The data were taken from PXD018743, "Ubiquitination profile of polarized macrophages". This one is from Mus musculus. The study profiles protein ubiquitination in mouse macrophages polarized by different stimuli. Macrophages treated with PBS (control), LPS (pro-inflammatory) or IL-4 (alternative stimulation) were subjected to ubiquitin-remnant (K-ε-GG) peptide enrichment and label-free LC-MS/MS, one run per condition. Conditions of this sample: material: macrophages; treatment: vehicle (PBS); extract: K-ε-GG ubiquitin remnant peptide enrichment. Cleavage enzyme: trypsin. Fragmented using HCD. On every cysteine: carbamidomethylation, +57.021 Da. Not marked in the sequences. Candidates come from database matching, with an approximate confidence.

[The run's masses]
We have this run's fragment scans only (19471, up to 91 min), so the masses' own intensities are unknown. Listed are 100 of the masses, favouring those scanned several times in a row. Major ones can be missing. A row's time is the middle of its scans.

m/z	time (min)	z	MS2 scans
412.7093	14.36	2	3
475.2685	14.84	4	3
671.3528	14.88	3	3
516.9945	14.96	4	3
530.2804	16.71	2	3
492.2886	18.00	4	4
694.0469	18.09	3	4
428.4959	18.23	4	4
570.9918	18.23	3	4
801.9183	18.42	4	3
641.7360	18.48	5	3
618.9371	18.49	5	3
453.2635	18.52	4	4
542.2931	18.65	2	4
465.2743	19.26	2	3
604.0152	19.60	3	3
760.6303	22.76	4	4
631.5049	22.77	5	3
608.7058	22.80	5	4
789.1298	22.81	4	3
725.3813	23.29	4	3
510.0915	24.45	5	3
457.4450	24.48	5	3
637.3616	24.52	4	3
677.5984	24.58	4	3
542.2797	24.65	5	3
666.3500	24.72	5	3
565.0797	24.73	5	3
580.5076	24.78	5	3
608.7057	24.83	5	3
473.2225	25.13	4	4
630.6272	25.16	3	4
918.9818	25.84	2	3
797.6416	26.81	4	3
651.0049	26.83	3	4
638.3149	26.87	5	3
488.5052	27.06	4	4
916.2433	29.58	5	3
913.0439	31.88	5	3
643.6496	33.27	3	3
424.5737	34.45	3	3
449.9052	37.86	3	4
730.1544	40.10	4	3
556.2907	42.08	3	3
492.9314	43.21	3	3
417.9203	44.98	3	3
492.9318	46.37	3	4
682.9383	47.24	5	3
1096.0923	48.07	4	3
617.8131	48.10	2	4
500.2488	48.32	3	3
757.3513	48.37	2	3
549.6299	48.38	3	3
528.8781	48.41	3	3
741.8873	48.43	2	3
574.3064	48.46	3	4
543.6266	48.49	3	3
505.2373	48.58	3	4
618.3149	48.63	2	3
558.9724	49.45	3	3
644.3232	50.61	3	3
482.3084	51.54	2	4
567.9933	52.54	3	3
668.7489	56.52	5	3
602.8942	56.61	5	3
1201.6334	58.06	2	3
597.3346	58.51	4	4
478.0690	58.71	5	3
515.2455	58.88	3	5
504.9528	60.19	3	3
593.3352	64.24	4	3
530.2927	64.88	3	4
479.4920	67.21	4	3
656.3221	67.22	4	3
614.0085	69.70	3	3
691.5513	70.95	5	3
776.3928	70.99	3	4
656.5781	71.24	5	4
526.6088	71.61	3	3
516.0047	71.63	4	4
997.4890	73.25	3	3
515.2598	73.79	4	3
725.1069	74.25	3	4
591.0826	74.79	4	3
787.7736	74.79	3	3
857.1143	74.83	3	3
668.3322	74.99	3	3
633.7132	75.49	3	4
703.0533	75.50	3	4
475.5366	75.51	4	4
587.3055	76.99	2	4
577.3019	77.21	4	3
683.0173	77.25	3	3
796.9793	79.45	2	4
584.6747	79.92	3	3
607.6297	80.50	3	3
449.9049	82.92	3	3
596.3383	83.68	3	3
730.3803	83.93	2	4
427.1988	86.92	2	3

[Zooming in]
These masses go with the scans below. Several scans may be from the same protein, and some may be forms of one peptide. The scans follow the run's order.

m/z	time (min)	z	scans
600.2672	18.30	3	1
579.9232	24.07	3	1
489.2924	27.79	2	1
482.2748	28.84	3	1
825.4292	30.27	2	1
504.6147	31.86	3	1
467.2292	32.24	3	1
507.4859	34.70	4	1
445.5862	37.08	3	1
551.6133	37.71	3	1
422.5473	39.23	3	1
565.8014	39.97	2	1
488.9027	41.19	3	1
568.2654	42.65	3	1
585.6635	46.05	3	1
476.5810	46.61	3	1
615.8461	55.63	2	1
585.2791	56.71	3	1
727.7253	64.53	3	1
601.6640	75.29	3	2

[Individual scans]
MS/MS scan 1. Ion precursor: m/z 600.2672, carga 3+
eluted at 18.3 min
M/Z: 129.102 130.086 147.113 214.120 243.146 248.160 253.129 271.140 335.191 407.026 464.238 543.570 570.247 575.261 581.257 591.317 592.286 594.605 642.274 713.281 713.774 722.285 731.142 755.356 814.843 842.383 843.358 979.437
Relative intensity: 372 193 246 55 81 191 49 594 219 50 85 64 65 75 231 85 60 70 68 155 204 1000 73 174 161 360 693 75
Ions assigned:
722.285 → y12²⁺
843.358 → y13²⁺
129.102 → y1-H2O
842.383 → y7
147.113 → y1
335.191 → y3
713.774 → y12-NH3²⁺
130.086 → y1-NH3
248.160 → y2
755.356 → y6
713.281 → y12-H2O²⁺
464.238 → y4
575.261 → y5-NH3
979.437 → y8
642.274 → y11²⁺
570.247 → y9²⁺
592.286 → y5
Match: IK(gg)CSGCHSYQESTK - secure, 99%

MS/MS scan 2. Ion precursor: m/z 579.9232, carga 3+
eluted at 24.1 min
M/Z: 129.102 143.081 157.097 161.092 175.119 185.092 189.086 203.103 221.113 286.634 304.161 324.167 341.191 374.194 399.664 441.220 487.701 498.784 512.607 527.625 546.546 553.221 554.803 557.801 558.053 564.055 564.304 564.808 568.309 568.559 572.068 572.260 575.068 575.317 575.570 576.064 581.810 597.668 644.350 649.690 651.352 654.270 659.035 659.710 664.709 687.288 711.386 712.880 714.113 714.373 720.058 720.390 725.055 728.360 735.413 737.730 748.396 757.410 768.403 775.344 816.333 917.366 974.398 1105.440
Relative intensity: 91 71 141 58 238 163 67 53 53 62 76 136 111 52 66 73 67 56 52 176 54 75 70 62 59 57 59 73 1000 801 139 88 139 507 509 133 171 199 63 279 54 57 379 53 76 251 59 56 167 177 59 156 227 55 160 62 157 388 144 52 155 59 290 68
Ions assigned:
974.398 → y8
687.288 → y5
175.119 → y1
816.333 → y6
572.260 → y4
304.161 → y2
553.221 → y9²⁺
441.220 → y3
1105.440 → y9
487.701 → y8²⁺
189.086 → b2
399.664 → y6-H2O²⁺
286.634 → y4²⁺
161.092 → a2
654.270 → y11²⁺
221.113 → y3²⁺
775.344 → y12²⁺
Match: STK(gg)TTMGTEDMHER - secure, 99%

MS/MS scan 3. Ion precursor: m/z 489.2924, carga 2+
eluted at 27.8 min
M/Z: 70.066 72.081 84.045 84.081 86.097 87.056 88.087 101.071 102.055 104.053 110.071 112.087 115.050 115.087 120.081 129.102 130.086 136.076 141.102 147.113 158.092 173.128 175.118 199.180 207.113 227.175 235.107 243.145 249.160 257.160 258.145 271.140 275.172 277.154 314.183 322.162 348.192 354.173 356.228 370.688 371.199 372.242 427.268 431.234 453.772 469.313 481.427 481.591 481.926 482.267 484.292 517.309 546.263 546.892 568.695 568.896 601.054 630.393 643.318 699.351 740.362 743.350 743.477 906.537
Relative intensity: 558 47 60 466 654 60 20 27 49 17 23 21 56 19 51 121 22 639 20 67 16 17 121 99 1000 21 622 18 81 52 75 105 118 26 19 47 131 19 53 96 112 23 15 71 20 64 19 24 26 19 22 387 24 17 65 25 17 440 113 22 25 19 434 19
Ions assigned:
207.113 → a2
86.097 → immonium L/I
136.076 → immonium Y
235.107 → b2
84.081 → immonium K-NH3
630.393 → y4
743.477 → y5
517.309 → y3
348.192 → b3
129.102 → y1-H2O
275.172 → y2
199.180 → internal-LI-CO
249.160 → internal-YL-CO
258.145 → y2-NH3
147.113 → y1
469.313 → internal-LIK(gg)
84.045 → immonium Q-NH3
356.228 → internal-IK(gg)
257.160 → y2-H2O
101.071 → immonium Q
277.154 → internal-YL
372.242 → y5²⁺
130.086 → y1-NH3
227.175 → internal-LI
453.772 → y6²⁺
906.537 → y6
Match: AYLIK(gg)QK - secure, 99%

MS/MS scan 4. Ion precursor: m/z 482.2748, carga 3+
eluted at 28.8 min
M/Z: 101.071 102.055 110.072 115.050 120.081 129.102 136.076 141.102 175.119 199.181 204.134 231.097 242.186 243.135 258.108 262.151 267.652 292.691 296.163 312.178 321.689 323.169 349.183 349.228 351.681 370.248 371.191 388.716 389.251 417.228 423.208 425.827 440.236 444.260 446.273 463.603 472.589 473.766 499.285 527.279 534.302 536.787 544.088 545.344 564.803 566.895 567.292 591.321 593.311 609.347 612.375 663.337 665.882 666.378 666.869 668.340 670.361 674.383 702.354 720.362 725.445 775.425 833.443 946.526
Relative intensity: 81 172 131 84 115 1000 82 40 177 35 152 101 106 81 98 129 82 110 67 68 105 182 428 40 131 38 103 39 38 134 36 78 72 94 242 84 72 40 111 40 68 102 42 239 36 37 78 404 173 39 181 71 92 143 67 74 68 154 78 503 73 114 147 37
Ions assigned:
720.362 → y5
349.183 → y3
591.321 → y4
612.375 → b5
175.119 → y1
593.311 → y9-H2O²⁺
102.055 → immonium E
833.443 → y6
666.378 → y10²⁺
417.228 → y6²⁺
351.681 → y5-H2O²⁺
262.151 → y2
499.285 → b4
242.186 → b2
371.191 → internal-QEL
101.071 → immonium Q
702.354 → y5-H2O
725.445 → b6
296.163 → y4²⁺
473.766 → y7²⁺
370.248 → b3
946.526 → y7
Match: LKQELLEK(gg)SSR - secure, 99%

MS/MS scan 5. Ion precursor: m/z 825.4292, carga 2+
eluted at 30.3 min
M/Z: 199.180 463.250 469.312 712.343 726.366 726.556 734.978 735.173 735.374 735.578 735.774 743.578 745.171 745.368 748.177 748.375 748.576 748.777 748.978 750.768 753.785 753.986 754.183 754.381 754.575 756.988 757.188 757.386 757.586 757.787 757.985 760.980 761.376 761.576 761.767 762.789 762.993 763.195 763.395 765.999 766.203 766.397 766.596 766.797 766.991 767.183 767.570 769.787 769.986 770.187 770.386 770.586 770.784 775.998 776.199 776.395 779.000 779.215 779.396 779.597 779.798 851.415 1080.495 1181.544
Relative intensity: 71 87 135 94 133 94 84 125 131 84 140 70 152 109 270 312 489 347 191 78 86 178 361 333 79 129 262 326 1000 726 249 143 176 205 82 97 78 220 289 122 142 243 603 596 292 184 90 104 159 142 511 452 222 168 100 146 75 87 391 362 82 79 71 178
Ions assigned:
1181.544 → y11
776.395 → y7-H2O
469.312 → b3
712.343 → y12²⁺
463.250 → y4
199.180 → a2
1080.495 → y10
Match: LLK(gg)TDNGPAYTSQK - probable, 90%

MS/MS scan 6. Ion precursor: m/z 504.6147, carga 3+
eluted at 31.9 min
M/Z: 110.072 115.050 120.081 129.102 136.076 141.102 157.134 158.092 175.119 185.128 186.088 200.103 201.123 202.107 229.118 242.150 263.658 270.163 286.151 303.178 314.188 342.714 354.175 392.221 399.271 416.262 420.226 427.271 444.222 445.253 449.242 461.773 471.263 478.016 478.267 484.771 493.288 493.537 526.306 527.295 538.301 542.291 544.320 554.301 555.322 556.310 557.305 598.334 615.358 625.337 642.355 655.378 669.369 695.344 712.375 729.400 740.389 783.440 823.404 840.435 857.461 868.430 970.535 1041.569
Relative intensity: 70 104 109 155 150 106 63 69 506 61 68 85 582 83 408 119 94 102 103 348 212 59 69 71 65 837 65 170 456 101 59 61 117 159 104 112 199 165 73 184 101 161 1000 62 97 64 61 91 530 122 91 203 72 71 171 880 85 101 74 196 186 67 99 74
Ions assigned:
544.320 → y4
729.400 → y6
416.262 → y3
201.123 → a2
615.358 → y5
175.119 → y1
229.118 → b2
303.178 → y2
655.378 → b5
840.435 → y7-NH3
857.461 → y7
527.295 → y4-NH3
712.375 → y6-NH3
542.291 → b4
242.150 → internal-LQ
471.263 → b3
286.151 → y2-NH3
783.440 → b6
970.535 → y8
555.322 → internal-K(gg)ALQ
642.355 → y10²⁺
598.334 → y5-NH3
200.103 → internal-AQ
1041.569 → y9
526.306 → y4-H2O
669.369 → b11²⁺
392.221 → b6²⁺
158.092 → y1-NH3
186.088 → internal-NA
556.310 → internal-EK(gg)AL
157.134 → internal-AL-CO
185.128 → internal-AL
449.242 → b7²⁺
Match: VEK(gg)ALQNAQLQR - secure, 99%

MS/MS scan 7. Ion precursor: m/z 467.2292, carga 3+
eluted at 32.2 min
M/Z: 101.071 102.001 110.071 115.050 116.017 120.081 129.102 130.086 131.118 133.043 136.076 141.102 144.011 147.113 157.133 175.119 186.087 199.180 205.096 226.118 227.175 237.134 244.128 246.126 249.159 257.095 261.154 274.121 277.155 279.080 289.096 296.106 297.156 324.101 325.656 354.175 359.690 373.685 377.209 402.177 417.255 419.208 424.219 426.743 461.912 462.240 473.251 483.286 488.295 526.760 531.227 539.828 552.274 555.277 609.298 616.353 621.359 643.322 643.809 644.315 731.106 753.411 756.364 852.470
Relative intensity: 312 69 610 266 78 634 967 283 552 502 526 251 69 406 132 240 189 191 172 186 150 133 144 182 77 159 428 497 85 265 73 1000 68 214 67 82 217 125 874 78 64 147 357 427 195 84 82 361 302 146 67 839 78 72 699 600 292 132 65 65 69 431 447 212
Ions assigned:
129.102 → y1-H2O
609.298 → y5
120.081 → immonium F
136.076 → immonium Y
133.043 → immonium C(cam)
274.121 → b2
756.364 → y6
261.154 → y2
147.113 → y1
424.219 → y3
101.071 → immonium Q
130.086 → y1-NH3
246.126 → a2
244.128 → y2-NH3
402.177 → b3
552.274 → y4
555.277 → y8-NH3²⁺
644.315 → b4
Match: LCQK(gg)FGQYNK - secure, 99%

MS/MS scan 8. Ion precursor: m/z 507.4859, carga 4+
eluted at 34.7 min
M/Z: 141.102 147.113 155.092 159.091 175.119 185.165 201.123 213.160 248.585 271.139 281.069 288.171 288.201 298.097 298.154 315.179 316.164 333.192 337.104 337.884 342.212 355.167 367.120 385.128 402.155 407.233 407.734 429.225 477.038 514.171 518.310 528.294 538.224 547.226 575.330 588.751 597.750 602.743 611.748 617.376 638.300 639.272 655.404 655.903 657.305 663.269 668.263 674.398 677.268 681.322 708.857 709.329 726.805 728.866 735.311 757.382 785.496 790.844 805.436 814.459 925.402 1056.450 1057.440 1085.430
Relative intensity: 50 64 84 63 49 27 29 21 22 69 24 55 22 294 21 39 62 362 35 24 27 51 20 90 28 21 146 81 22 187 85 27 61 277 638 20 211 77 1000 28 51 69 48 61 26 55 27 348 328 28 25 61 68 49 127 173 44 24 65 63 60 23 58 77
Ions assigned:
611.748 → b10²⁺
575.330 → y3
333.192 → y2
674.398 → y4
677.268 → b11²⁺
298.097 → b2
547.226 → b9²⁺
514.171 → b4
757.382 → y11²⁺
385.128 → b3
429.225 → internal-K(gg)W
602.743 → b10-H2O²⁺
726.805 → b12²⁺
805.436 → y5
147.113 → y1
159.091 → immonium W
316.164 → y2-NH3
538.224 → b9-H2O²⁺
709.329 → internal-PDRPNE
288.171 → y3²⁺
315.179 → y2-H2O
528.294 → internal-VK(gg)W
668.263 → b11-H2O²⁺
342.212 → internal-VK(gg)
708.857 → y10²⁺
248.585 → b4-H2O²⁺
367.120 → b3-H2O
Match: HCSEPDRPNEMVK(gg)WK - secure, 99%

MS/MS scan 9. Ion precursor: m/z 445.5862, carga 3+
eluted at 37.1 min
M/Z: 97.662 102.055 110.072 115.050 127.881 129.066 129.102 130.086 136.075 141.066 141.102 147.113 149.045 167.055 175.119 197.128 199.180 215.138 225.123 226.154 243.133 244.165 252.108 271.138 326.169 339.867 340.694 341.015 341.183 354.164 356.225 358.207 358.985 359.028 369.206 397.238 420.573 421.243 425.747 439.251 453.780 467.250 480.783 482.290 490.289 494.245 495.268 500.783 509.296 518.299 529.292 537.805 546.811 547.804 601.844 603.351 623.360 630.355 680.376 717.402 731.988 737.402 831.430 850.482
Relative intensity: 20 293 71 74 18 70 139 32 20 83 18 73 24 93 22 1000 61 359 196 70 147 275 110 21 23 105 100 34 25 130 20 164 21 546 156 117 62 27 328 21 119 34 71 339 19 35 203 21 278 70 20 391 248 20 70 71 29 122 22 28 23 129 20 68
Ions assigned:
537.805 → y8-H2O²⁺
215.138 → a2
482.290 → y7²⁺
425.747 → y6²⁺
102.055 → a1
244.165 → y2
546.811 → y8²⁺
495.268 → y4
225.123 → b2-H2O
358.207 → y3
369.206 → y5²⁺
243.133 → b2
129.102 → y1-H2O
354.164 → b3-H2O
737.402 → y5
252.108 → internal-HN
147.113 → y1
110.072 → immonium H
603.351 → y9²⁺
226.154 → y2-H2O
850.482 → y6
494.245 → internal-K(gg)HN
467.250 → b4-H2O
130.086 → y1-NH3
341.183 → y3-NH3
Match: ELELLK(gg)HNPK - secure, 99%

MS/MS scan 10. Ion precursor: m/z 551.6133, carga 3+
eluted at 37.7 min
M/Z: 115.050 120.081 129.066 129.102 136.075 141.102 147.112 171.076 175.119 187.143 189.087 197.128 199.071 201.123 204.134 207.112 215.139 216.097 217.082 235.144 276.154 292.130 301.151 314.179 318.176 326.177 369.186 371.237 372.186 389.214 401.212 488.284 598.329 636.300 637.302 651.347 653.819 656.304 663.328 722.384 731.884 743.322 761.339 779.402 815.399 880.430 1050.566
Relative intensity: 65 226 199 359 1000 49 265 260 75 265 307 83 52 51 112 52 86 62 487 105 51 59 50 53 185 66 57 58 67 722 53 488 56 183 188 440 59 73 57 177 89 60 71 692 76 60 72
Ions assigned:
136.075 → immonium Y
389.214 → y4
779.402 → y8
488.284 → y5
217.082 → b2
651.347 → y6
129.102 → y1-H2O
189.087 → a2
147.112 → y1
129.066 → internal-GA
318.176 → y3
722.384 → y7
204.134 → y2
1050.566 → y11
761.339 → b7
372.186 → y4-NH3
326.177 → y6²⁺
743.322 → b7-H2O
292.130 → internal-GAY
401.212 → internal-K(gg)TG
199.071 → b2-H2O
301.151 → y3-NH3
Match: TDGSK(gg)TGIGAYVANGK - secure, 99%

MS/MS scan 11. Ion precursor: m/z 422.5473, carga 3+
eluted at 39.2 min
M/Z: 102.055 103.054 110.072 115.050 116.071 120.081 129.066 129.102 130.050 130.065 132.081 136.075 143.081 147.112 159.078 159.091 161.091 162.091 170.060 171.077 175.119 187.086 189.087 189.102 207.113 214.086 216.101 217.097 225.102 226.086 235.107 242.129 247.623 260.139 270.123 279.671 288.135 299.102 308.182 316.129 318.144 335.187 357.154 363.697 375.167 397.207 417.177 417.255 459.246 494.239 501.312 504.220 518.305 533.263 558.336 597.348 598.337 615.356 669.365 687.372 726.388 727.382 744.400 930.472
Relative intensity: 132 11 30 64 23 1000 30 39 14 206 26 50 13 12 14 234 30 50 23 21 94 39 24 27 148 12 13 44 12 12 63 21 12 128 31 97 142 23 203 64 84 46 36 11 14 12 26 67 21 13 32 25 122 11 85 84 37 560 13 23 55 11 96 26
Ions assigned:
120.081 → immonium F
615.356 → y4
159.091 → immonium W
308.182 → y4²⁺
207.113 → a2
288.135 → internal-TW
102.055 → immonium E
260.139 → internal-TW-CO
518.305 → y3
744.400 → y5
175.119 → y1
597.348 → y4-H2O
318.144 → b3-H2O
417.255 → y2
316.129 → internal-WE
235.107 → b2
726.388 → y5-H2O
217.097 → b2-H2O
357.154 → internal-STW-H2O
270.123 → internal-TW-H2O
161.091 → internal-ST-CO
417.177 → internal-TWE
930.472 → y6
504.220 → b4-H2O
189.087 → internal-ST
171.077 → internal-ST-H2O
375.167 → internal-STW
363.697 → y5-H2O²⁺
Match: FSTWEPTK(gg)R - secure, 99%

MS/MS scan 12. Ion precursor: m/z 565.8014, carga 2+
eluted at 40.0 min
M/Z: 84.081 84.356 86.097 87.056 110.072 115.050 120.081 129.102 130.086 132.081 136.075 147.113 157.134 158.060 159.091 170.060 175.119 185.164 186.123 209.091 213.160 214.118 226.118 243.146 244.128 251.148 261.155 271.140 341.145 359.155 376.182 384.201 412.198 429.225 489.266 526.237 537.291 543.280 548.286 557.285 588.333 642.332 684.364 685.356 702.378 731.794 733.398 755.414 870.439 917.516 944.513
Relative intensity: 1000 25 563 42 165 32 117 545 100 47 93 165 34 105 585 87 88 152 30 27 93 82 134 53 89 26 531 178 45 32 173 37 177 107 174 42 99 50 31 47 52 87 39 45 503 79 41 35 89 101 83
Ions assigned:
84.081 → immonium K-NH3
159.091 → immonium W
86.097 → immonium L/I
129.102 → y1-H2O
261.155 → y2
702.378 → y6
412.198 → b2-NH3
489.266 → y4
376.182 → y3
147.113 → y1
185.164 → internal-VL-CO
429.225 → b2
130.086 → y1-NH3
213.160 → internal-VL
244.128 → y2-NH3
870.439 → b6
642.332 → b4
944.513 → y7
214.118 → internal-NV
243.146 → y2-H2O
588.333 → y5
557.285 → precursor-NH3²⁺
685.356 → y6-NH3
87.056 → immonium N
526.237 → b3-NH3
684.364 → y6-H2O
755.414 → b5
359.155 → y3-NH3
186.123 → internal-NV-CO
Match: WK(gg)NVLDNK - secure, 99%

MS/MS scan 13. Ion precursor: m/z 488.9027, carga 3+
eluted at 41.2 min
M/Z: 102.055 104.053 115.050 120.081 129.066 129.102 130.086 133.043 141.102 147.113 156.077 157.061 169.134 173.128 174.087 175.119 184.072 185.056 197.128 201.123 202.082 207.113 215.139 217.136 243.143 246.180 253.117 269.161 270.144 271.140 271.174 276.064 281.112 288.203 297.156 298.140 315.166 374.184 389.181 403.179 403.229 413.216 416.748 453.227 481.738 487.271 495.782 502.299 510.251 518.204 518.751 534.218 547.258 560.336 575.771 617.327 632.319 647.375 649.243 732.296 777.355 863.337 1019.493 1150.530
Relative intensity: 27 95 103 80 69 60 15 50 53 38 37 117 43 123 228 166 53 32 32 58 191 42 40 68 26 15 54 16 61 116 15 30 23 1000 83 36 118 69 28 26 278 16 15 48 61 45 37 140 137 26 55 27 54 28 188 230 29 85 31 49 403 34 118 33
Ions assigned: no ion series assigned
Match: no peptide assigned

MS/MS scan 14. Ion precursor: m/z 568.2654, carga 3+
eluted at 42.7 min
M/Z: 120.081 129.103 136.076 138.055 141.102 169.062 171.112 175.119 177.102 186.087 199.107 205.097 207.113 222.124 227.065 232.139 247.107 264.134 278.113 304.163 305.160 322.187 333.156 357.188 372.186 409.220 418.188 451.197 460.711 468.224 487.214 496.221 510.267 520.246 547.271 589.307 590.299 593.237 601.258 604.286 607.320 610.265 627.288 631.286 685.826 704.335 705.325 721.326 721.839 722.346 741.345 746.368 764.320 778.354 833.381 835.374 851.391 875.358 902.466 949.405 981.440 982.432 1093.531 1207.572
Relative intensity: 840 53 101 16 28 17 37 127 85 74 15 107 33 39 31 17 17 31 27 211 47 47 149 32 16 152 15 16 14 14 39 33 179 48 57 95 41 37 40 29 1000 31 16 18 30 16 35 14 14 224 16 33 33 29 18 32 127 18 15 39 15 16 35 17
Ions assigned:
607.320 → y5
120.081 → immonium F
722.346 → y6
304.163 → y5²⁺
510.267 → y4
409.220 → y3
333.156 → b3
175.119 → y1
851.391 → y7
205.097 → b2
136.076 → immonium Y
589.307 → y5-H2O
177.102 → a2
186.087 → internal-GQ
547.271 → y8²⁺
322.187 → y2
305.160 → a3
590.299 → y5-NH3
601.258 → internal-NK(gg)ED
487.214 → internal-K(gg)ED
171.112 → internal-PT-CO
593.237 → b5-NH3
705.325 → y6-NH3
1093.531 → y8
496.221 → b4
357.188 → internal-NK(gg)
835.374 → b6-NH3
610.265 → b5
685.826 → y10²⁺
778.354 → y12²⁺
604.286 → y9²⁺
278.113 → internal-YN
833.381 → y7-H2O
1207.572 → y9
741.345 → y11-NH3²⁺
372.186 → internal-K(gg)E
704.335 → y6-H2O
199.107 → internal-PT
418.188 → b6-NH3²⁺
981.440 → b7
468.224 → a4
Match: FGQYNK(gg)EDPTSFR - secure, 99%

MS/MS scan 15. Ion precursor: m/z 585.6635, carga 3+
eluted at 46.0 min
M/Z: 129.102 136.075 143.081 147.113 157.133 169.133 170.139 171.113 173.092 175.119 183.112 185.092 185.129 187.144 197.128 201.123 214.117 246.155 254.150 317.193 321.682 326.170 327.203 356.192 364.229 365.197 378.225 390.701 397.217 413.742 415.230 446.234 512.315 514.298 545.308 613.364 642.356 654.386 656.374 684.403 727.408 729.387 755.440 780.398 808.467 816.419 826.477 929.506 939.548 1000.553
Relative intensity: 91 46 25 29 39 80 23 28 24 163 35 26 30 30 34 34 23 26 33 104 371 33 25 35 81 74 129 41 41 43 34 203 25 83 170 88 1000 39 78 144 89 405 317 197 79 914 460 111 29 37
Ions assigned:
642.356 → y6
816.419 → y8
826.477 → b8
729.387 → y7
321.682 → y6²⁺
755.440 → b7
446.234 → y4
545.308 → y5
175.119 → y1
684.403 → b6
378.225 → b7²⁺
929.506 → y9
317.193 → y3
613.364 → b5
514.298 → b4
169.133 → internal-PV-CO
808.467 → b8-H2O
365.197 → y7²⁺
413.742 → b8²⁺
397.217 → b3-H2O
157.133 → internal-AL-CO
356.192 → y7-H2O²⁺
183.112 → internal-LS-H2O
197.128 → internal-PV
415.230 → b3
201.123 → internal-LS
326.170 → internal-PVE
185.129 → internal-AL
171.113 → internal-VA
185.092 → internal-SP
246.155 → y2
512.315 → internal-K(gg)VVA
143.081 → internal-AA
327.203 → internal-AAAL
173.092 → b2
214.117 → internal-AAA
Match: ATK(gg)VVAAALSSPVEAAR - secure, 99%

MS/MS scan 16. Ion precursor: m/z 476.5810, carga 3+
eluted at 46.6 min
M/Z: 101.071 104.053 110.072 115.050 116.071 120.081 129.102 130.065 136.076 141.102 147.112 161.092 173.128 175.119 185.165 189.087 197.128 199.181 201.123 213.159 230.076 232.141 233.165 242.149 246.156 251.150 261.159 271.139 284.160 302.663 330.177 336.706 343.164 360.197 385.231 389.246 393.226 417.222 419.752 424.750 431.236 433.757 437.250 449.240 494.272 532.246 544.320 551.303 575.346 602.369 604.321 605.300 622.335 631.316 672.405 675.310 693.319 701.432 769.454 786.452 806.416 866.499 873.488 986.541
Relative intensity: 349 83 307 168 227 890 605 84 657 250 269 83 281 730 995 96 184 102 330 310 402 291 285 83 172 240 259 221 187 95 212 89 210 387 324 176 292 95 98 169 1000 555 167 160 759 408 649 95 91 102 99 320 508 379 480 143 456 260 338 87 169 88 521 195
Ions assigned:
120.081 → immonium F
494.272 → y4
175.119 → y1
136.076 → immonium Y
622.335 → y5
693.319 → b5
101.071 → immonium Q
605.300 → y5-NH3
393.226 → y3
330.177 → b2
246.156 → y2
675.310 → b5-H2O
604.321 → y5-H2O
302.663 → y5-H2O²⁺
Match: SK(gg)YEALQTFAR - secure, 99%

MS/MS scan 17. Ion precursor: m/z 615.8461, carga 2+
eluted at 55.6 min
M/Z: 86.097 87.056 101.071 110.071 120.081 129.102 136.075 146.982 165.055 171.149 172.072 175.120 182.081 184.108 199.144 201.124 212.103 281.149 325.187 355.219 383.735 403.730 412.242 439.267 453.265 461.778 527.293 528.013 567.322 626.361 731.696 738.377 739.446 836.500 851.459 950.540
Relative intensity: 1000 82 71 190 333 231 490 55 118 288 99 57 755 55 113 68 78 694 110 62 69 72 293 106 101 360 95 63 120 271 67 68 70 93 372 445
Ions assigned:
86.097 → immonium L/I
182.081 → y1
281.149 → y2
136.075 → immonium Y
950.540 → b8
851.459 → b7
171.149 → internal-VV-CO
567.322 → b4
199.144 → internal-VV
325.187 → b3
172.072 → internal-NG
527.293 → internal-LK(gg)NG
87.056 → a1
212.103 → b2
738.377 → b6
184.108 → a2
Match: NPLK(gg)NGIVVY - secure, 99%

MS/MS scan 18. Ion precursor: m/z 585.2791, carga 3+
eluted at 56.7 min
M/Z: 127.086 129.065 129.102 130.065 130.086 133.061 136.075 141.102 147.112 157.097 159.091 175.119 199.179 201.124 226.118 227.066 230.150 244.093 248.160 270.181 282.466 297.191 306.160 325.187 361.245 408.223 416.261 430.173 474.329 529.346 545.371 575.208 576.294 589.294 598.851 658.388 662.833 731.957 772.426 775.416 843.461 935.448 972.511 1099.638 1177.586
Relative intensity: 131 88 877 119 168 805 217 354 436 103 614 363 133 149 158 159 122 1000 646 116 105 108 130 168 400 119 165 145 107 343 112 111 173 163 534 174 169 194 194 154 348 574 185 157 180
Ions assigned:
244.093 → b2
129.102 → y1-H2O
248.160 → y2
159.091 → immonium W
935.448 → y8
147.112 → y1
361.245 → y3
1177.586 → y9
576.294 → internal-WFK(gg)
662.833 → y10²⁺
130.086 → y1-NH3
589.294 → y9²⁺
227.066 → b2-NH3
775.416 → y7
430.173 → b3
230.150 → y2-H2O
545.371 → y5
474.329 → y4
Match: DQWFK(gg)CDDAIITK - secure, 99%

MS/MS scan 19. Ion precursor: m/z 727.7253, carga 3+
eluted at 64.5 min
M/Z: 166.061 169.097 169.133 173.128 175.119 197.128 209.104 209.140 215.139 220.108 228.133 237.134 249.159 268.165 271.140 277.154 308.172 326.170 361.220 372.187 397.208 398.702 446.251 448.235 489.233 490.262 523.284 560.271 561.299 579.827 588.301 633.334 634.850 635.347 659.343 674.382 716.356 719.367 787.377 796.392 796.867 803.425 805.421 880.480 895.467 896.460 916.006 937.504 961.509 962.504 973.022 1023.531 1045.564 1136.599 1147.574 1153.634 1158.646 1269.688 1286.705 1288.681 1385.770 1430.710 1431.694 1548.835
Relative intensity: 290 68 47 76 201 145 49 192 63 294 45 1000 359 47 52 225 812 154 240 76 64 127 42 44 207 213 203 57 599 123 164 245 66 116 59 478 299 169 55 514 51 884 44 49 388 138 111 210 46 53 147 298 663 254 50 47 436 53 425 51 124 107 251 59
Ions assigned:
237.134 → b2
803.425 → y7
308.172 → b3
1045.564 → y8
561.299 → y5
796.392 → b7
674.382 → y6
1158.646 → y9
1286.705 → y10
895.467 → b8
716.356 → internal-PVEYVQ
1023.531 → b9
1136.599 → b10
633.334 → b6
361.220 → y3
490.262 → y4
937.504 → y15²⁺
489.233 → internal-PVEY
523.284 → y8²⁺
175.119 → y1
209.140 → a2
588.301 → internal-PVEYV
326.170 → internal-PVE
973.022 → y16²⁺
197.128 → internal-PV
398.702 → b7²⁺
1385.770 → y11
579.827 → y9²⁺
635.347 → y10-NH3²⁺
372.187 → internal-K(gg)E
169.097 → internal-AP
634.850 → y10-H2O²⁺
397.208 → internal-APVE
1548.835 → y12
1269.688 → y10-NH3
209.104 → internal-HA
169.133 → internal-PV-CO
268.165 → internal-APV
228.133 → internal-VQ
448.235 → b8²⁺
Match: VHAPVEYVQIK(gg)EIAESVR - secure, 99%

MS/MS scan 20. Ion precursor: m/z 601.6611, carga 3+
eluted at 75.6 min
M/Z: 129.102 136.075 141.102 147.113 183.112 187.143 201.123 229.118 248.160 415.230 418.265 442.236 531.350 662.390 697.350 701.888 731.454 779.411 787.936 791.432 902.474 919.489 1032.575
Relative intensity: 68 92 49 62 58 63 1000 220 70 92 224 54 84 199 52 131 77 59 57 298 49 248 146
Ions assigned:
201.123 → a2
791.432 → y7
919.489 → y8
418.265 → y4
229.118 → b2
662.390 → y6
1032.575 → y9
701.888 → y11²⁺
415.230 → internal-TAK(gg)
531.350 → y5
248.160 → y2
129.102 → y1-H2O
147.113 → y1
779.411 → y13-NH3²⁺
787.936 → y13²⁺
Match: DLTAK(gg)QIQEMLGLTK - secure, 99%

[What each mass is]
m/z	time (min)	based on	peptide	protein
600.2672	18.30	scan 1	IK(gg)CSGCHSYQESTK	Usp22
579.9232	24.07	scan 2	STK(gg)TTMGTEDMHER	Slco2b1
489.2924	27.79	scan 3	AYLIK(gg)QK	gag-pol
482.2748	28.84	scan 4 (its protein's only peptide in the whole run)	LKQELLEK(gg)SSR	Fkbp15 (rests on one peptide)
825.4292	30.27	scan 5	LLK(gg)TDNGPAYTSQK	gag-pol
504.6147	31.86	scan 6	VEK(gg)ALQNAQLQR	gag-pol
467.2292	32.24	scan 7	LCQK(gg)FGQYNK	Sec23b
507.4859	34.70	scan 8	HCSEPDRPNEMVK(gg)WK	gag-pol
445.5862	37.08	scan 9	ELELLK(gg)HNPK	Usp22
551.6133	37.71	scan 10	TDGSK(gg)TGIGAYVANGK	gag-pol
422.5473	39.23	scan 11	FSTWEPTK(gg)R	Usp22
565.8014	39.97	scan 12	WK(gg)NVLDNK	gag-pol
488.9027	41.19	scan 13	unlabelled	-
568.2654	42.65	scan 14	FGQYNK(gg)EDPTSFR	Sec23b
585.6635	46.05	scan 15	ATK(gg)VVAAALSSPVEAAR	gag-pol
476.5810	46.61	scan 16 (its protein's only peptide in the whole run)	SK(gg)YEALQTFAR	Mafk (rests on one peptide)
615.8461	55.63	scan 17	NPLK(gg)NGIVVY	gag-pol
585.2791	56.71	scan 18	DQWFK(gg)CDDAIITK	Usp22
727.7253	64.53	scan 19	VHAPVEYVQIK(gg)EIAESVR	gag-pol
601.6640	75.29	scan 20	DLTAK(gg)QIQEMLGLTK	Sec23b

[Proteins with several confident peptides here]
- Scans 1, 9, 11 and 18: 4 peptides of Ubiquitin carboxyl-terminal hydrolase 22 (Usp22, Q5DU02). These scans cover residues 145-163, 381-394 and 489-501 of its 525 residues.
- Scans 3, 5, 6, 8, 10, 12, 15, 17 and 19: 9 peptides of Putative gag-pol protein (gag-pol, Q1W5W7). These scans cover residues 218-235, 486-497, 624-649, 750-766, 878-891, 926-932 and 971-991 of its 1067 residues.
- Scans 7, 14 and 20: 3 peptides of Protein transport protein Sec23B (Sec23b, Q9D662). These scans cover residues 194-208 and 555-571 of its 767 residues.